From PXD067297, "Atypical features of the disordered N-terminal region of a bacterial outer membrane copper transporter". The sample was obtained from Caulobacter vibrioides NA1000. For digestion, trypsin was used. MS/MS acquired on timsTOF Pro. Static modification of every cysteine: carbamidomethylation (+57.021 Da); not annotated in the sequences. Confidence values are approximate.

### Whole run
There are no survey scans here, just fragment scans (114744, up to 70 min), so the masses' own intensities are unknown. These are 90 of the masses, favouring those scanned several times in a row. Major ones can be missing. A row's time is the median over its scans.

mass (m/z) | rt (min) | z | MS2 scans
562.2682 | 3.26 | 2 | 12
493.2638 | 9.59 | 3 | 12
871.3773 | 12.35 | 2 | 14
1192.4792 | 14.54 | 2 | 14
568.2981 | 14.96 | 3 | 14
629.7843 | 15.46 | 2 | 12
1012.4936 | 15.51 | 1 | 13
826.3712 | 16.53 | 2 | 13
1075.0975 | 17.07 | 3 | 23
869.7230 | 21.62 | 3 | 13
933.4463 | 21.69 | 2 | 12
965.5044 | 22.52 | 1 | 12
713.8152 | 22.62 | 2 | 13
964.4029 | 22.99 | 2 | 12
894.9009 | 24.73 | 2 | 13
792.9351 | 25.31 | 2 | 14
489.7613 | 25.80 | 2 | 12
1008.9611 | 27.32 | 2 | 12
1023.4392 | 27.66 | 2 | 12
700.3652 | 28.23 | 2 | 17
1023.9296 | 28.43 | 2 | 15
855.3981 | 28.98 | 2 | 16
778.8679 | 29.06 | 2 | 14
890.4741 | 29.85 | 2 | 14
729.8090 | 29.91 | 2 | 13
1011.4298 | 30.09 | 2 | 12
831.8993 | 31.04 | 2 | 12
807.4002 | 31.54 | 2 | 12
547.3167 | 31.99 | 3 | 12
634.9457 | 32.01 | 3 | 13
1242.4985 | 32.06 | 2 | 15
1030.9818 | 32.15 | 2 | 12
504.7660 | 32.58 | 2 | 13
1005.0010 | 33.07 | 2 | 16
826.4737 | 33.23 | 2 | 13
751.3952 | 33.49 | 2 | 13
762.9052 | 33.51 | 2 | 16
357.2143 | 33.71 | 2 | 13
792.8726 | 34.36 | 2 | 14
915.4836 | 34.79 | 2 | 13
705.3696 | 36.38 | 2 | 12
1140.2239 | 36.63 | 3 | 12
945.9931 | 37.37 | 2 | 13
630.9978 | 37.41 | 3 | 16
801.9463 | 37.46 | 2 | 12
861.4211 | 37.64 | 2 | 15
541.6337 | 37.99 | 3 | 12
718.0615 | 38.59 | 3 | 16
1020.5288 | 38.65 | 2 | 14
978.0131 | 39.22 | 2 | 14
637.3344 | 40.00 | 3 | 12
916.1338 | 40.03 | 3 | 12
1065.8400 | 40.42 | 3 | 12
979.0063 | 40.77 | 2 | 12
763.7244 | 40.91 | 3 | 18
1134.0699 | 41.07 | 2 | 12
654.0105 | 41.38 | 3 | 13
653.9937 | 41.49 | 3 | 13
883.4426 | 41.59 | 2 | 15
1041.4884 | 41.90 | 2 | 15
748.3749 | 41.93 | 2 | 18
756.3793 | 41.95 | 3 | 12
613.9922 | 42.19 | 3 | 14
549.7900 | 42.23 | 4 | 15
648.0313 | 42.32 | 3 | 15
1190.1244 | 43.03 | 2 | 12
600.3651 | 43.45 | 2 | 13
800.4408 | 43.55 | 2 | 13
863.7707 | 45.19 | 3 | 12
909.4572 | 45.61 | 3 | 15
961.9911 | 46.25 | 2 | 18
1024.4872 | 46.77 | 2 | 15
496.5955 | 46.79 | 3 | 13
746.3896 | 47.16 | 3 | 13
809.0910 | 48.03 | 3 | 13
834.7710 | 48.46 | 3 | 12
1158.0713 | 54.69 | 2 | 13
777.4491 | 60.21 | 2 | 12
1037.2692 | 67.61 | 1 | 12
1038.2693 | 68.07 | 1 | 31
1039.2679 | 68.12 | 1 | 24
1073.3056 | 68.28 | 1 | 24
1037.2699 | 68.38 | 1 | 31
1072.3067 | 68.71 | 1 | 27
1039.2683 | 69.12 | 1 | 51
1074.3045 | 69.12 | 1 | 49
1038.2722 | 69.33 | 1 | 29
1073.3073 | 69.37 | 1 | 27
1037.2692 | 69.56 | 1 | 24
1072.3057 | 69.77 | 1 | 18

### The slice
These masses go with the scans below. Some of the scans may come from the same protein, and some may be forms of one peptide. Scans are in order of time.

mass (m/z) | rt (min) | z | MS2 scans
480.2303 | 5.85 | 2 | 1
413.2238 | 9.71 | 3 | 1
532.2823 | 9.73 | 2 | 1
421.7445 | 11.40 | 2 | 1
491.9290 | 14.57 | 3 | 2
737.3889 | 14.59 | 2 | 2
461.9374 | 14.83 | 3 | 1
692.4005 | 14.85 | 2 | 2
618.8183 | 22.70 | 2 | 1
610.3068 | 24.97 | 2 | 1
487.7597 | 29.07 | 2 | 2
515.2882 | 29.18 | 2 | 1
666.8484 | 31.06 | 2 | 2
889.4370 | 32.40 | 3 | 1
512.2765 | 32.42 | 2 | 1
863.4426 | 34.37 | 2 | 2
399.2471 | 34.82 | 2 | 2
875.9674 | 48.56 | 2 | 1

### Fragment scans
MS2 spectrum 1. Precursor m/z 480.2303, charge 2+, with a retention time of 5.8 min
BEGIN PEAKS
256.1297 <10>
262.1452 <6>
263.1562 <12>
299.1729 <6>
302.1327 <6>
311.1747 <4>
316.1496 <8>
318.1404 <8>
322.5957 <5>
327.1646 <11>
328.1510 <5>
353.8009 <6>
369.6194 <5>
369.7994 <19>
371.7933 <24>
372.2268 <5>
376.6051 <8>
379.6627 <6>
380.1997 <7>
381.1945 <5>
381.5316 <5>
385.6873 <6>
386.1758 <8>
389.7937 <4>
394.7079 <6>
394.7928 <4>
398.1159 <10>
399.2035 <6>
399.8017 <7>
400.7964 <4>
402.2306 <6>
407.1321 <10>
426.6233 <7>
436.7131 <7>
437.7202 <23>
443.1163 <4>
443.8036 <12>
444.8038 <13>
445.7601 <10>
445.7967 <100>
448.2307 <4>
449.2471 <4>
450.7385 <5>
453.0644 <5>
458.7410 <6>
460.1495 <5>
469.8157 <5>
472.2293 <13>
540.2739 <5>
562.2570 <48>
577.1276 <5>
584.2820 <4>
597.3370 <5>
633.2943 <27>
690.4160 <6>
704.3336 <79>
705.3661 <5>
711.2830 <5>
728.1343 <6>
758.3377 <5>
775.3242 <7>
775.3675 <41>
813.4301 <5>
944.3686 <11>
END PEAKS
Interpretation: SPAAAANDSR (99%)
From: LexA repressor (lexA, Q9A724)
Labelled peaks: {"b3": 256.1297, "a4": 299.1729, "b4": 327.1646, "y9++": 436.7131, "y5": 562.2570, "y6": 633.2943, "y7": 704.3336, "y8-NH3": 758.3377, "y8": 775.3675}

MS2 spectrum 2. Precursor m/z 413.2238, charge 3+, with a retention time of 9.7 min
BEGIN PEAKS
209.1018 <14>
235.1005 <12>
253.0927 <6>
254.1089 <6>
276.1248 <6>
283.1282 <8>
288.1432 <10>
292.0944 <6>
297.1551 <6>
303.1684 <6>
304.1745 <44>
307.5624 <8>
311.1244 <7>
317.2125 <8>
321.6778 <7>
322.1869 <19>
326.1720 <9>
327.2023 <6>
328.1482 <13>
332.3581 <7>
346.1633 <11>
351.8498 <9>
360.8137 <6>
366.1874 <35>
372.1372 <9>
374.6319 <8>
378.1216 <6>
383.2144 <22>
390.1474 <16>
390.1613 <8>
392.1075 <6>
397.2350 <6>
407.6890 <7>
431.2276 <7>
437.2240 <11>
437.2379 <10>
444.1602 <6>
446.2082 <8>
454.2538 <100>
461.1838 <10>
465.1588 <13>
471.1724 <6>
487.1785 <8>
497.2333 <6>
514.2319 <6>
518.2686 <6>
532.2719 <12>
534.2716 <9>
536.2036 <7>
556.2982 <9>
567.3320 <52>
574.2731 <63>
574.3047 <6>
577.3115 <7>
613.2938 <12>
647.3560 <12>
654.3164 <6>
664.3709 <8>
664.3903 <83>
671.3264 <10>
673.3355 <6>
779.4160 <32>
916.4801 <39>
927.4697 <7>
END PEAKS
Interpretation: LAHHDPLAHAR (99%)
From: Cobaltochelatase subunit CobT (CCNA_00708, A0A0H3C7M1)
Labelled peaks: {"int AH": 209.1018, "int HD": 253.0927, "b3-H2O": 304.1745, "b3": 322.1869, "int DPL": 326.1720, "int AHH": 346.1633, "y9+++": 351.8498, "y3-NH3": 366.1874, "y3": 383.2144, "y4-NH3": 437.2240, "y4": 454.2538, "y9-H2O++": 518.2686, "b10++": 532.2719, "y5": 567.3320, "b5": 574.2731, "y6-NH3": 647.3560, "y6": 664.3903, "b6": 671.3264, "y7": 779.4160, "y8": 916.4801}

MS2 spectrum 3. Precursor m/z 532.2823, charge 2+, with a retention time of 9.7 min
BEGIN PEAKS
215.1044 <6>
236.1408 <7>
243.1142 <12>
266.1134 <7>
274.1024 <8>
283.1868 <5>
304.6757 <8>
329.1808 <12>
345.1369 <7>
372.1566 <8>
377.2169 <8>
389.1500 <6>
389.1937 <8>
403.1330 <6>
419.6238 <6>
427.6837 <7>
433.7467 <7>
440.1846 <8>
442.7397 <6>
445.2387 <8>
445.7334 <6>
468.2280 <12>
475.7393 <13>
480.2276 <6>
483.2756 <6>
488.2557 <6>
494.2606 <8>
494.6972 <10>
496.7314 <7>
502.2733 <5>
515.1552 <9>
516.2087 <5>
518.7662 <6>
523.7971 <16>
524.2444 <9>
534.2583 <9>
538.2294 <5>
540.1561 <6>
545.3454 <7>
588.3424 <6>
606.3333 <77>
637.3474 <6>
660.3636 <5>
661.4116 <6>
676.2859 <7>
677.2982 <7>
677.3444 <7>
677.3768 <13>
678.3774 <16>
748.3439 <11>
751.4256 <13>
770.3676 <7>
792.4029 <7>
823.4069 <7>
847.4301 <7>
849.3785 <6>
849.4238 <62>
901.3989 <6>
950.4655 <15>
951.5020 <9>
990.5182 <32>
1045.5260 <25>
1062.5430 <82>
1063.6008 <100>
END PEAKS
Interpretation: LTGDAPPHGAK (99%)
From: Cobaltochelatase subunit CobT (CCNA_00708, A0A0H3C7M1)
Labelled peaks: {"int TGD": 274.1024, "int PPHG": 389.1937, "y10++": 475.7393, "y6": 606.3333, "y7": 677.3768, "y8": 792.4029, "y9": 849.4238, "y10": 950.4655}

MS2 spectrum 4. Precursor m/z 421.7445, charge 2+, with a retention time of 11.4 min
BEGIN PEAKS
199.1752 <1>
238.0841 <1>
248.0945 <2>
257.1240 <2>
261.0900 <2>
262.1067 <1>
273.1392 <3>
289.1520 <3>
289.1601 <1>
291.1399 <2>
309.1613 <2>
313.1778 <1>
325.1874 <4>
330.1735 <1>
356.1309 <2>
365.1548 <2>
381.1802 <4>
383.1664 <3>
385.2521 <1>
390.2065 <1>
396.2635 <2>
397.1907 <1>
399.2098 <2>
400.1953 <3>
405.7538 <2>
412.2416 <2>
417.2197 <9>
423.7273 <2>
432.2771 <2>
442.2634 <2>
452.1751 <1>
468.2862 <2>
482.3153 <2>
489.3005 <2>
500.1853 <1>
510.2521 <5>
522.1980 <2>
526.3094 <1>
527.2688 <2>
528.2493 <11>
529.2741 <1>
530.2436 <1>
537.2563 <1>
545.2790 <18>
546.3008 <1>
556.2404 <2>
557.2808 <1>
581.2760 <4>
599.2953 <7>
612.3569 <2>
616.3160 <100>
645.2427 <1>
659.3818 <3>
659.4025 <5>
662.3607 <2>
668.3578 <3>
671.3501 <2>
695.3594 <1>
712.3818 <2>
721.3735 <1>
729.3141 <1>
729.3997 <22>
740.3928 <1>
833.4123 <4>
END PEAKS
Interpretation: LLAQQNR (99%)
From: Cobaltochelatase subunit CobT (CCNA_00708, A0A0H3C7M1)
Labelled peaks: {"int QQ": 257.1240, "y4++": 273.1392, "y2": 289.1601, "y3-H2O": 399.2098, "y3-NH3": 400.1953, "y3": 417.2197, "y4-H2O": 527.2688, "y4-NH3": 528.2493, "y4": 545.2790, "y5": 616.3160, "y6": 729.3997}

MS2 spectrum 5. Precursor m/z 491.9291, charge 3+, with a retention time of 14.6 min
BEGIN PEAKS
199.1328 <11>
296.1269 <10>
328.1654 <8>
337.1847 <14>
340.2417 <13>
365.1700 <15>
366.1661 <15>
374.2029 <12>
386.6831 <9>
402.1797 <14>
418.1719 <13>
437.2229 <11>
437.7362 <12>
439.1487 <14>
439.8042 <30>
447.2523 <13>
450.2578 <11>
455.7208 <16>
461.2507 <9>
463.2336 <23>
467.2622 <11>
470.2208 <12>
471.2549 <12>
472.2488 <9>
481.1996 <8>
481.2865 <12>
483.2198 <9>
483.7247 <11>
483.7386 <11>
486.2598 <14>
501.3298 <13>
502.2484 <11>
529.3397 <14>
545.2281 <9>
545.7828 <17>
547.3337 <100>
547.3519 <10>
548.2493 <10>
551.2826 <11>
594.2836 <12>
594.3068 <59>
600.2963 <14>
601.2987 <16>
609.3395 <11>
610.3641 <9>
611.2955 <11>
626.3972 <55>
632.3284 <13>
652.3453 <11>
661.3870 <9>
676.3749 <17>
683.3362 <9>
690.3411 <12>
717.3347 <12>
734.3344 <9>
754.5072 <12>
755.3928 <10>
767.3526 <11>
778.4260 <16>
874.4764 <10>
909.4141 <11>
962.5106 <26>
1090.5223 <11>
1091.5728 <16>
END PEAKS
Interpretation: ASKPESPTEPFKR (90%)
From: Cobaltochelatase subunit CobT (CCNA_00708, A0A0H3C7M1)
Labelled peaks: {"y7++": 437.7362, "y8-H2O++": 472.2488, "y9++": 545.7828, "y4": 547.3337, "y10++": 594.3068, "b6": 600.2963, "y5": 676.3749, "y7": 874.4764}

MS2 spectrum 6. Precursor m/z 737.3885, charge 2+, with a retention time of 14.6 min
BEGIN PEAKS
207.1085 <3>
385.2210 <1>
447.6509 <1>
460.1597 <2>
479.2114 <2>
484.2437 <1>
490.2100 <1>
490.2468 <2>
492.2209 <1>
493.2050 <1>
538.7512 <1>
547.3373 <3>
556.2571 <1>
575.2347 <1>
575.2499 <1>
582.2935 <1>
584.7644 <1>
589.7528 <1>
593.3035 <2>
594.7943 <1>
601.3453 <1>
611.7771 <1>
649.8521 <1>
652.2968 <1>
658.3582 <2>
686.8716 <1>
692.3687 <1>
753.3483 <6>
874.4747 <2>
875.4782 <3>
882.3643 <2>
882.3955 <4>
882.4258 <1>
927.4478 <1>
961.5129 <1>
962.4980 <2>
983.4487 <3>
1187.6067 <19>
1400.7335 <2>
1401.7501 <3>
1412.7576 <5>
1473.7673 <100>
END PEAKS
Interpretation: ASKPESPTEPFKR (90%)
From: Cobaltochelatase subunit CobT (CCNA_00708, A0A0H3C7M1)
Labelled peaks: {"y4": 547.3373, "b6-H2O": 582.2935, "y11-NH3++": 649.8521, "y11++": 658.3582, "y7": 874.4747, "b9": 927.4478, "y8": 961.5129, "y10": 1187.6067, "precursor": 1473.7673}

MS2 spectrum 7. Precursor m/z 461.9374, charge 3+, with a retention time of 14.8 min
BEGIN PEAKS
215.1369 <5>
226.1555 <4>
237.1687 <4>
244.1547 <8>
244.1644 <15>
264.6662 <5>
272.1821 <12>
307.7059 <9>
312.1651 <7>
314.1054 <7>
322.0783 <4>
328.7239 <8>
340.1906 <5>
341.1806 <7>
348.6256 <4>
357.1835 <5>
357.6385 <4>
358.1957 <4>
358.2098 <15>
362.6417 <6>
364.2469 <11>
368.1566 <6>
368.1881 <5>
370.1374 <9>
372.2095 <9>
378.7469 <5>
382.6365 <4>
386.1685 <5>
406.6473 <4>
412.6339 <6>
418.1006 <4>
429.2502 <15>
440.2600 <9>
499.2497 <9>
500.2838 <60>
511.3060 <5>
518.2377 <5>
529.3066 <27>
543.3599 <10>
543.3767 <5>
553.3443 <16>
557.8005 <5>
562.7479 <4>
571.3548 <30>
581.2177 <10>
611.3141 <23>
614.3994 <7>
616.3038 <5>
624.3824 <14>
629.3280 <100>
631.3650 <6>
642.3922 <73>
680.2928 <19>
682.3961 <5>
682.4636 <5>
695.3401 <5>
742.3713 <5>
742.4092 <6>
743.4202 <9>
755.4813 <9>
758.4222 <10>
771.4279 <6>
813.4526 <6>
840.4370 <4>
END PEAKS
Interpretation: KKGGSIALEAANPK (99%)
From: LexA repressor (lexA, Q9A724)
Labelled peaks: {"y2-H2O": 226.1555, "y2": 244.1644, "y3-NH3": 341.1806, "y3": 358.2098, "int EAAN": 386.1685, "y4": 429.2502, "b5-H2O": 440.2600, "y5": 500.2838, "a6": 543.3599, "b6-H2O": 553.3443, "b6": 571.3548, "y6-H2O": 611.3141, "a7": 614.3994, "b7-H2O": 624.3824, "y6": 629.3280, "b7": 642.3922, "y7": 742.4092, "b8": 755.4813, "y8": 813.4526}

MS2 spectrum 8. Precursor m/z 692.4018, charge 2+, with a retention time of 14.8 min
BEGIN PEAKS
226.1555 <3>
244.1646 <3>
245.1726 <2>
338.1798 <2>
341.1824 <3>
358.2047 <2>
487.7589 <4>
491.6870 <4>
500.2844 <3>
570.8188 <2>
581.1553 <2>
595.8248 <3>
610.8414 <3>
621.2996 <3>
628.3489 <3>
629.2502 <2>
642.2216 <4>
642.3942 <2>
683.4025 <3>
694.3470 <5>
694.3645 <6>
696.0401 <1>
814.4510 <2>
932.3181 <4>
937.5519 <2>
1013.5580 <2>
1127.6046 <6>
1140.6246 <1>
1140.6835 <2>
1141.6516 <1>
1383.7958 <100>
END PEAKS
The same neutral mass as scan 7, at another charge and at about the same time. Recurring here: scan 7's b7, y2, y3 and y5.
Interpretation: KKGGSIALEAANPK (99%)
From: LexA repressor (lexA, Q9A724)
Labelled peaks: {"y2-H2O": 226.1555, "y2": 244.1646, "y3-NH3": 341.1824, "y3": 358.2047, "y5": 500.2844, "b12++": 570.8188, "b13-NH3++": 610.8414, "y13++": 628.3489, "b7": 642.3942, "precursor-H2O++": 683.4025, "b10-H2O": 937.5519, "y10": 1013.5580, "y12": 1127.6046, "b12": 1140.6246, "precursor": 1383.7958}

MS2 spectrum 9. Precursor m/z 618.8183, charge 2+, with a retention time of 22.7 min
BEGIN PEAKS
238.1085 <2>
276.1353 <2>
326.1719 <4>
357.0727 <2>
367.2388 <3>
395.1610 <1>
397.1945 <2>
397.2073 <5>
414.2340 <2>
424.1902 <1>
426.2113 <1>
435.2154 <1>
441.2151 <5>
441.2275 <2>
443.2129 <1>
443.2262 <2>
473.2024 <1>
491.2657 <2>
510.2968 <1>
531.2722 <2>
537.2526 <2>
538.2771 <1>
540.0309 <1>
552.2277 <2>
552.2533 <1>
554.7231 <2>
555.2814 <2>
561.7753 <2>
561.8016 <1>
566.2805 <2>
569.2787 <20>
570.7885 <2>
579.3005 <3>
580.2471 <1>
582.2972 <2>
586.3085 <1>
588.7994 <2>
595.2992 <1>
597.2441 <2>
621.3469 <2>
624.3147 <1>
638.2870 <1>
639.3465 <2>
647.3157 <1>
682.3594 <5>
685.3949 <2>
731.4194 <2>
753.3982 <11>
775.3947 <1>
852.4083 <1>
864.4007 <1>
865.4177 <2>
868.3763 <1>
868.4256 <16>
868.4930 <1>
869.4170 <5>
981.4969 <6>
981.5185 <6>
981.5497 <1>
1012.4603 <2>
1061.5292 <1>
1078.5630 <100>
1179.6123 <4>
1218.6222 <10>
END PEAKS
Interpretation: GTPIDAIQHER (99%)
From: LexA repressor (lexA, Q9A724)
Labelled peaks: {"int PID": 326.1719, "int PIDA": 397.2073, "y3-NH3": 424.1902, "y7-NH3++": 426.2113, "y3": 441.2151, "y8++": 491.2657, "y9-NH3++": 531.2722, "y4-NH3": 552.2533, "b6": 555.2814, "y4": 569.2787, "y5": 682.3594, "y6": 753.3982, "y7": 868.4256, "y8": 981.5185, "y9-NH3": 1061.5292, "y9": 1078.5630, "y10": 1179.6123}

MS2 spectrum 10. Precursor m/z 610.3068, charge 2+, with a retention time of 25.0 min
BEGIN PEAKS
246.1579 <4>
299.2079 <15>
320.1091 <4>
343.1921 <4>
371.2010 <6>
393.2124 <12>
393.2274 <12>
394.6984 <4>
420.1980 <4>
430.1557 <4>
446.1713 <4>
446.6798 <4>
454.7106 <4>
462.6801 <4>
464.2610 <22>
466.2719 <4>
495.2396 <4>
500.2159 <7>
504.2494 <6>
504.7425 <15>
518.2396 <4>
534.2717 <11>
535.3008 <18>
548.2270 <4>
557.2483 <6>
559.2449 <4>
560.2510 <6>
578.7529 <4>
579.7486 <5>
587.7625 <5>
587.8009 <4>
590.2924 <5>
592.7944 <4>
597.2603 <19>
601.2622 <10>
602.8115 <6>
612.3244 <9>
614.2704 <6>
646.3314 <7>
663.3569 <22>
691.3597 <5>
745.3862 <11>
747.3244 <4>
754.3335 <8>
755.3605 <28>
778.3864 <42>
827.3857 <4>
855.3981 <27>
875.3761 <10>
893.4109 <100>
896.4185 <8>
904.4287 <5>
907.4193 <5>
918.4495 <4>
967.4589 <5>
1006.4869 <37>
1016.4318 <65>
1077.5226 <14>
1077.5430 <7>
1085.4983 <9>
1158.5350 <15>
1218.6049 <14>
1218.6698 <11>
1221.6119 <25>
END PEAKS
Interpretation: AAAIDDQAAFAR (99%)
From: Cobaltochelatase subunit CobT (CCNA_00708, A0A0H3C7M1)
Labelled peaks: {"y2": 246.1579, "y3": 393.2274, "int DDQA": 430.1557, "y4": 464.2610, "y9-NH3++": 495.2396, "y5": 535.3008, "b6": 557.2483, "y6-NH3": 646.3314, "y6": 663.3569, "y7": 778.3864, "b9": 827.3857, "y8": 893.4109, "y9": 1006.4869, "y10": 1077.5226}

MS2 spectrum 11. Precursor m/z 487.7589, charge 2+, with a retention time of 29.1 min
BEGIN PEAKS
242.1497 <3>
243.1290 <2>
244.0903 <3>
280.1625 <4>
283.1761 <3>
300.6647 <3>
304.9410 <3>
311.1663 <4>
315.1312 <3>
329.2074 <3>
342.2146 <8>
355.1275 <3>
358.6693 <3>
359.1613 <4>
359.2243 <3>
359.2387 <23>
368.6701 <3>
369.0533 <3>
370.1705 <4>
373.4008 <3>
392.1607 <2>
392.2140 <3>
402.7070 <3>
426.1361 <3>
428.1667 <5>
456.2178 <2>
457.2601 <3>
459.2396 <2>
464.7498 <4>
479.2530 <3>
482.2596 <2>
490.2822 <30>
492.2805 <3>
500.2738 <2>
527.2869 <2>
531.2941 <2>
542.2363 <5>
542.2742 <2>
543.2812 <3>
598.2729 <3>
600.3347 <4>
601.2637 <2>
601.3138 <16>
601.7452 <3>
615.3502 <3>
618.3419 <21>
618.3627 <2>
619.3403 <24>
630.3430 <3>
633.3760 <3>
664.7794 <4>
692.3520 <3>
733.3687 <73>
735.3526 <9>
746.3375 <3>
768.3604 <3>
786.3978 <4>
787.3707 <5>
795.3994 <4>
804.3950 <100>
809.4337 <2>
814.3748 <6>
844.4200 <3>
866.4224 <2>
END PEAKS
Interpretation: GLADQMALR (99%)
From: Cobaltochelatase subunit CobT (CCNA_00708, A0A0H3C7M1)
Labelled peaks: {"b3": 242.1497, "int ADQ": 315.1312, "y3-NH3": 342.2146, "y6-NH3++": 358.6693, "y3": 359.2387, "y7++": 402.7070, "y8++": 459.2396, "precursor-NH3++": 479.2530, "y4": 490.2822, "b6-H2O": 598.2729, "y5-NH3": 601.3138, "y5": 618.3419, "y6": 733.3687, "y7-H2O": 786.3978, "y7-NH3": 787.3707, "y7": 804.3950}

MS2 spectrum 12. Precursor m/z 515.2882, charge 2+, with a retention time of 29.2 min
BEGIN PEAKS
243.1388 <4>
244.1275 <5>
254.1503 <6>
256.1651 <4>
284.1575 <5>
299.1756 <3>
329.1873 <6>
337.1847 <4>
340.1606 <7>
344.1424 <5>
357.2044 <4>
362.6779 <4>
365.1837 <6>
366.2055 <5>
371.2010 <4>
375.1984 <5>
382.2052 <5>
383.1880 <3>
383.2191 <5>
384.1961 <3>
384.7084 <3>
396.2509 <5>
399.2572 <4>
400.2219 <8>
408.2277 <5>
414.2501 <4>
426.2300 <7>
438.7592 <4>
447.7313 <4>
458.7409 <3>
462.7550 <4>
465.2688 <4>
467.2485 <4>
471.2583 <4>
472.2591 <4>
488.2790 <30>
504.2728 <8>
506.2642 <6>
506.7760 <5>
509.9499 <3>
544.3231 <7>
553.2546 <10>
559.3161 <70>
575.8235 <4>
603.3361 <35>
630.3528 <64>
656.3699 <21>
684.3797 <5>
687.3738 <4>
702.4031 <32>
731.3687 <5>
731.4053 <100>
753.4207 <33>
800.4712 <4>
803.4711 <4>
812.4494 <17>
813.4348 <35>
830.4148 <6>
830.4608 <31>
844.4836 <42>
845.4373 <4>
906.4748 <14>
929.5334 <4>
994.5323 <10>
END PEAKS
Interpretation: ANLTAALEAR (99%)
From: Cobaltochelatase subunit CobT (CCNA_00708, A0A0H3C7M1)
Labelled peaks: {"int TAA": 244.1275, "int AAL": 256.1651, "b3": 299.1756, "y7-H2O++": 357.2044, "y7++": 366.2055, "y3": 375.1984, "b4-H2O": 382.2052, "b4-NH3": 383.1880, "b4": 400.2219, "b5": 471.2583, "y4": 488.2790, "precursor-NH3++": 506.7760, "y5": 559.3161, "y6": 630.3528, "y7": 731.4053, "y8": 844.4836}

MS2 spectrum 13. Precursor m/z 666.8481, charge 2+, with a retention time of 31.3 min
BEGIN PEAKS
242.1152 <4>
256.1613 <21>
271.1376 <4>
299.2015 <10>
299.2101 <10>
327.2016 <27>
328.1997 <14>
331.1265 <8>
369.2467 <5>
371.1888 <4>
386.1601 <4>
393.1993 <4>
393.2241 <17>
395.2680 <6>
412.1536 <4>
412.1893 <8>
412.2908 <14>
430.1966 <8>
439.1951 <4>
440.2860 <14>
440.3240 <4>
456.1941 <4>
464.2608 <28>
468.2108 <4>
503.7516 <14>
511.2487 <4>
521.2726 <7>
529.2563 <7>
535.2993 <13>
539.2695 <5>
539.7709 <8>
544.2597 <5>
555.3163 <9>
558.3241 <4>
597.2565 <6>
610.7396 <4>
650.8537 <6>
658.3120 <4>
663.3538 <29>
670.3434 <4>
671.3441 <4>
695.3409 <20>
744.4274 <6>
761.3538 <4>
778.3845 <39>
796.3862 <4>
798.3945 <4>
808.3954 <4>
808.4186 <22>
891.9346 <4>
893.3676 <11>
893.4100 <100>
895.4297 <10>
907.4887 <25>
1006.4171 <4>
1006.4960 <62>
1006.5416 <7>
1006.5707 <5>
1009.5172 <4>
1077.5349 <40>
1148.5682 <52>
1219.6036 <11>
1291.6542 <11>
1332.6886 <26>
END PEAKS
Against scan 10, the neutral mass is about 113.08 Da heavier. The peaks in common include that scan's y3, y4, y5, y6, y7, y8, y9 and y10. Shifted by that mass: scan 10's b6 to 670.3434 (b7 here).
Interpretation: LAAAIDDQAAFAR (99%)
From: Cobaltochelatase subunit CobT (CCNA_00708, A0A0H3C7M1)
Labelled peaks: {"b3": 256.1613, "int QAA": 271.1376, "a4": 299.2101, "b4": 327.2016, "y3": 393.2241, "a5": 412.2908, "b5": 440.2860, "y4": 464.2608, "y9++": 503.7516, "y5": 535.2993, "y10++": 539.2695, "b6": 555.3163, "y6": 663.3538, "b7": 670.3434, "y7-NH3": 761.3538, "y7": 778.3845, "b8": 798.3945, "y8": 893.4100, "y9": 1006.4960, "y10": 1077.5349, "y11": 1148.5682, "y12": 1219.6036, "precursor": 1332.6886}

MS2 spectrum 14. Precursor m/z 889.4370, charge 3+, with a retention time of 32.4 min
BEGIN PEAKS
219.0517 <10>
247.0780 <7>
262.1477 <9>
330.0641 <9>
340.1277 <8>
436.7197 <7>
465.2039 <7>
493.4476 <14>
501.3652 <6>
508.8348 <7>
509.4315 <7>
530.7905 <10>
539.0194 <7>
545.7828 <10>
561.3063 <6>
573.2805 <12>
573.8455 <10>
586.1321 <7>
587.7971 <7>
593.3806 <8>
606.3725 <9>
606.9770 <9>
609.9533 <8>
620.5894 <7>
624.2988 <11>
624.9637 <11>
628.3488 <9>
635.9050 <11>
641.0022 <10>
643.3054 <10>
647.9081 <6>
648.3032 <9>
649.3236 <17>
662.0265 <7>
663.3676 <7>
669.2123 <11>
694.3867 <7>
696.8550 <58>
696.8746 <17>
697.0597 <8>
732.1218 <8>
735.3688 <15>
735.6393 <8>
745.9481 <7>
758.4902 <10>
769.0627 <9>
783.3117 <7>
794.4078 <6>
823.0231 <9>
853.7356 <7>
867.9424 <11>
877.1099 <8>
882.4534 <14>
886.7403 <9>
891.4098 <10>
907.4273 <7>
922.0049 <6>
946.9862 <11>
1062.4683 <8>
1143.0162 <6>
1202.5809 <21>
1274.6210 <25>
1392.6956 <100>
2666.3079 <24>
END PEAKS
Interpretation: GAFRPQVFEGGGAPPPAASPAAAANDSR (60%)
From: LexA repressor (lexA, Q9A724), if the peptide is right
Labelled peaks: {"y2": 262.1477, "y9++": 436.7197, "y15++": 696.8550, "b13": 1274.6210, "y15": 1392.6956, "precursor": 2666.3079}

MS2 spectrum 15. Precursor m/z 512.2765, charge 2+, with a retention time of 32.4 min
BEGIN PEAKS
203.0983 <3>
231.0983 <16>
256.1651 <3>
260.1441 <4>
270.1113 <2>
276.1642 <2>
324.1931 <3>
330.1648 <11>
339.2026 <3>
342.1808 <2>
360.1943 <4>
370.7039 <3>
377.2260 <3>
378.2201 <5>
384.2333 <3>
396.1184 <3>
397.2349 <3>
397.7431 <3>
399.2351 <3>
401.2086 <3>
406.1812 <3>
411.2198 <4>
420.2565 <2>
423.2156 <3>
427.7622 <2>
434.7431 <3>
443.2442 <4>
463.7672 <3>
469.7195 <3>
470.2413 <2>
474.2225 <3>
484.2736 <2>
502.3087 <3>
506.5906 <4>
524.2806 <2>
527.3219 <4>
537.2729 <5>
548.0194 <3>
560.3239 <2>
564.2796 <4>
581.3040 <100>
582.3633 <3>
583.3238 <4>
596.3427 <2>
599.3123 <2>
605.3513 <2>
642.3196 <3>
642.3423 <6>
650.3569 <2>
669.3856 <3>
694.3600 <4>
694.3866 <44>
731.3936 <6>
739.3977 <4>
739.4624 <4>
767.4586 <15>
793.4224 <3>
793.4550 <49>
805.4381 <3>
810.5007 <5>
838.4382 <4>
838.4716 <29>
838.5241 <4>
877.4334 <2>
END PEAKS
Interpretation: TEVLGFTTR (99%)
From: Cobaltochelatase subunit CobT (CCNA_00708, A0A0H3C7M1)
Labelled peaks: {"b2": 231.0983, "y2": 276.1642, "b3": 330.1648, "y7++": 397.2349, "b4": 443.2442, "y4": 524.2806, "y5-NH3": 564.2796, "y5": 581.3040, "y6": 694.3866, "y7": 793.4550}

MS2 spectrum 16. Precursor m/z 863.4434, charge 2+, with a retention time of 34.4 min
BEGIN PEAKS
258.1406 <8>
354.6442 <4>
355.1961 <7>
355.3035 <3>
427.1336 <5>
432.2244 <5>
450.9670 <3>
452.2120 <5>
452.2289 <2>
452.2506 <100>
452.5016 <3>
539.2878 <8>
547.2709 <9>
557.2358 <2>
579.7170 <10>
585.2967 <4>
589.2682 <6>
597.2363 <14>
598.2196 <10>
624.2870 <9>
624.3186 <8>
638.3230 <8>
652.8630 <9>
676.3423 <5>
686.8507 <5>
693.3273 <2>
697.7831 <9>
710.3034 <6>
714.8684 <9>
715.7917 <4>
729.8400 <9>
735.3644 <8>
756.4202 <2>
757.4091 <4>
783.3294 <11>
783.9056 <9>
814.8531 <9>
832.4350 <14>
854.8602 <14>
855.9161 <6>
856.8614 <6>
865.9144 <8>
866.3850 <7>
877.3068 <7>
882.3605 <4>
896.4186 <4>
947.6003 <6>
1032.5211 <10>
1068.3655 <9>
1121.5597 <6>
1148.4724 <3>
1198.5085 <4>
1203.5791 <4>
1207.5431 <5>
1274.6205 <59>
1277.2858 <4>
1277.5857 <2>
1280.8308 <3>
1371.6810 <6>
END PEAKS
Interpretation: GAFRPQVFEGGGAPPPAA (85%)
From: LexA repressor (lexA, Q9A724)
Labelled peaks: {"y3": 258.1406, "y4": 355.1961, "y5": 452.2506, "b7": 756.4202, "b9": 1032.5211, "b12": 1203.5791, "b13": 1274.6205, "b14": 1371.6810}

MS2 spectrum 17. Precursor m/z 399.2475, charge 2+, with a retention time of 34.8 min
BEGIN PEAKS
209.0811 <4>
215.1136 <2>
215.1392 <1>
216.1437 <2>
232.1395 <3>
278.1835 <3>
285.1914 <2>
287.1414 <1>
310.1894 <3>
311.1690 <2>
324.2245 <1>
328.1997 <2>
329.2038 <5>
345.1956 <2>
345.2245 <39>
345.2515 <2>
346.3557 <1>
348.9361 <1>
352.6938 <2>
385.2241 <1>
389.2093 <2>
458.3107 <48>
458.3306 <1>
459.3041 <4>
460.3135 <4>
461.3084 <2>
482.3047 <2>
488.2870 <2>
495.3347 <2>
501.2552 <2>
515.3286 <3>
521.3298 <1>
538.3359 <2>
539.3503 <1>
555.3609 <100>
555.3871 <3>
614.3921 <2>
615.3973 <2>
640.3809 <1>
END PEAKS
Interpretation: ELPILGR (98%)
From: LexA repressor (lexA, Q9A724)
Labelled peaks: {"y2-NH3": 215.1136, "a2": 215.1392, "y2": 232.1395, "y5++": 278.1835, "y3-NH3": 328.1997, "y3": 345.2245, "y4": 458.3107, "y5-NH3": 538.3359, "y5": 555.3609}

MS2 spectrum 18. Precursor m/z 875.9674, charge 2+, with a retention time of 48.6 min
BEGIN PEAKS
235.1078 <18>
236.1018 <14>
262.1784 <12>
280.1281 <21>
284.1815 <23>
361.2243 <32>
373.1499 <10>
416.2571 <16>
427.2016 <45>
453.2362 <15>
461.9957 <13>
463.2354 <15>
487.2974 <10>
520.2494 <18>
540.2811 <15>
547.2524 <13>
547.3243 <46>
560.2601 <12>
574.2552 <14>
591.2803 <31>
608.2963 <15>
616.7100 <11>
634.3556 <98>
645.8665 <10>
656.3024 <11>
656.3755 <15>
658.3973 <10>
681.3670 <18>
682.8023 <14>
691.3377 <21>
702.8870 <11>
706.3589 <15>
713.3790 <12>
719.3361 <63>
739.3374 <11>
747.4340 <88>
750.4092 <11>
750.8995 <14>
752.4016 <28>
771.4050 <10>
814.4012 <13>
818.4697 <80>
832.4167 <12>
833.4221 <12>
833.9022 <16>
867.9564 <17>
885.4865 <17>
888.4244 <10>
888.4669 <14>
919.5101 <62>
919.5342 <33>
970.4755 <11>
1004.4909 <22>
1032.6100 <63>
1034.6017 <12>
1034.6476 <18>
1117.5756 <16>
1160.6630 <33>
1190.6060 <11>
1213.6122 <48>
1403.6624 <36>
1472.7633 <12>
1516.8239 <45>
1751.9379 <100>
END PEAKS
Interpretation: AYLDQQLTALSSVVSR (99%)
From: Cobaltochelatase subunit CobT (CCNA_00708, A0A0H3C7M1)
Labelled peaks: {"b2": 235.1078, "y3": 361.2243, "y5": 547.3243, "b5-NH3": 574.2552, "b5": 591.2803, "y6": 634.3556, "a6": 691.3377, "b6": 719.3361, "y7": 747.4340, "y14-NH3++": 750.4092, "b7-H2O": 814.4012, "y8": 818.4697, "b7": 832.4167, "b7 iso1": 833.4221, "y9": 919.5101, "b9": 1004.4909, "y10": 1032.6100, "b10": 1117.5756, "y11": 1160.6630, "b14-NH3": 1472.7633, "y14": 1516.8239}

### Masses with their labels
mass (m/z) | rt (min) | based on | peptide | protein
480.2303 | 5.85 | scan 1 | SPAAAANDSR | lexA
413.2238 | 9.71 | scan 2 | LAHHDPLAHAR | Cobaltochelatase subunit CobT (A0A0H3C7M1)
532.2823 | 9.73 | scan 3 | LTGDAPPHGAK | Cobaltochelatase subunit CobT (A0A0H3C7M1)
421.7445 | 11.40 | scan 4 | LLAQQNR | Cobaltochelatase subunit CobT (A0A0H3C7M1)
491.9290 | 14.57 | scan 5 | ASKPESPTEPFKR | Cobaltochelatase subunit CobT (A0A0H3C7M1)
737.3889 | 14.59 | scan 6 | ASKPESPTEPFKR | Cobaltochelatase subunit CobT (A0A0H3C7M1)
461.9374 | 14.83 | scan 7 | KKGGSIALEAANPK | lexA
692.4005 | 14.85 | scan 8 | KKGGSIALEAANPK | lexA
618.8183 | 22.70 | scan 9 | GTPIDAIQHER | lexA
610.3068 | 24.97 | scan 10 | AAAIDDQAAFAR | Cobaltochelatase subunit CobT (A0A0H3C7M1)
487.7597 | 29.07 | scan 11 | GLADQMALR | Cobaltochelatase subunit CobT (A0A0H3C7M1)
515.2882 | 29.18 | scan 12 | ANLTAALEAR | Cobaltochelatase subunit CobT (A0A0H3C7M1)
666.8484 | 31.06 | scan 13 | LAAAIDDQAAFAR | Cobaltochelatase subunit CobT (A0A0H3C7M1)
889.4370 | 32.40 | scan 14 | GAFRPQVFEGGGAPPPAASPAAAANDSR (uncertain) | lexA, if the peptide is right
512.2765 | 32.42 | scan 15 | TEVLGFTTR | Cobaltochelatase subunit CobT (A0A0H3C7M1)
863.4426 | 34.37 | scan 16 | GAFRPQVFEGGGAPPPAA | lexA
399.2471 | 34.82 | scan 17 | ELPILGR | lexA
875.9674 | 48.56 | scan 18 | AYLDQQLTALSSVVSR | Cobaltochelatase subunit CobT (A0A0H3C7M1)

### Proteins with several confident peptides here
- Scans 1, 7, 8, 9, 16 and 17: 5 peptides of LexA repressor (lexA, Q9A724). These scans cover residues 83-117, 121-131 and 196-209 of its 234 residues. Scan 14 may belong here too.
- Scans 2, 3, 4, 5, 6, 10, 11, 12, 13, 15 and 18: 10 peptides of Cobaltochelatase subunit CobT (CCNA_00708, A0A0H3C7M1). These scans cover residues 2-14, 64-83, 116-125, 156-166, 187-199, 335-350, 359-365 and 443-451 of its 642 residues.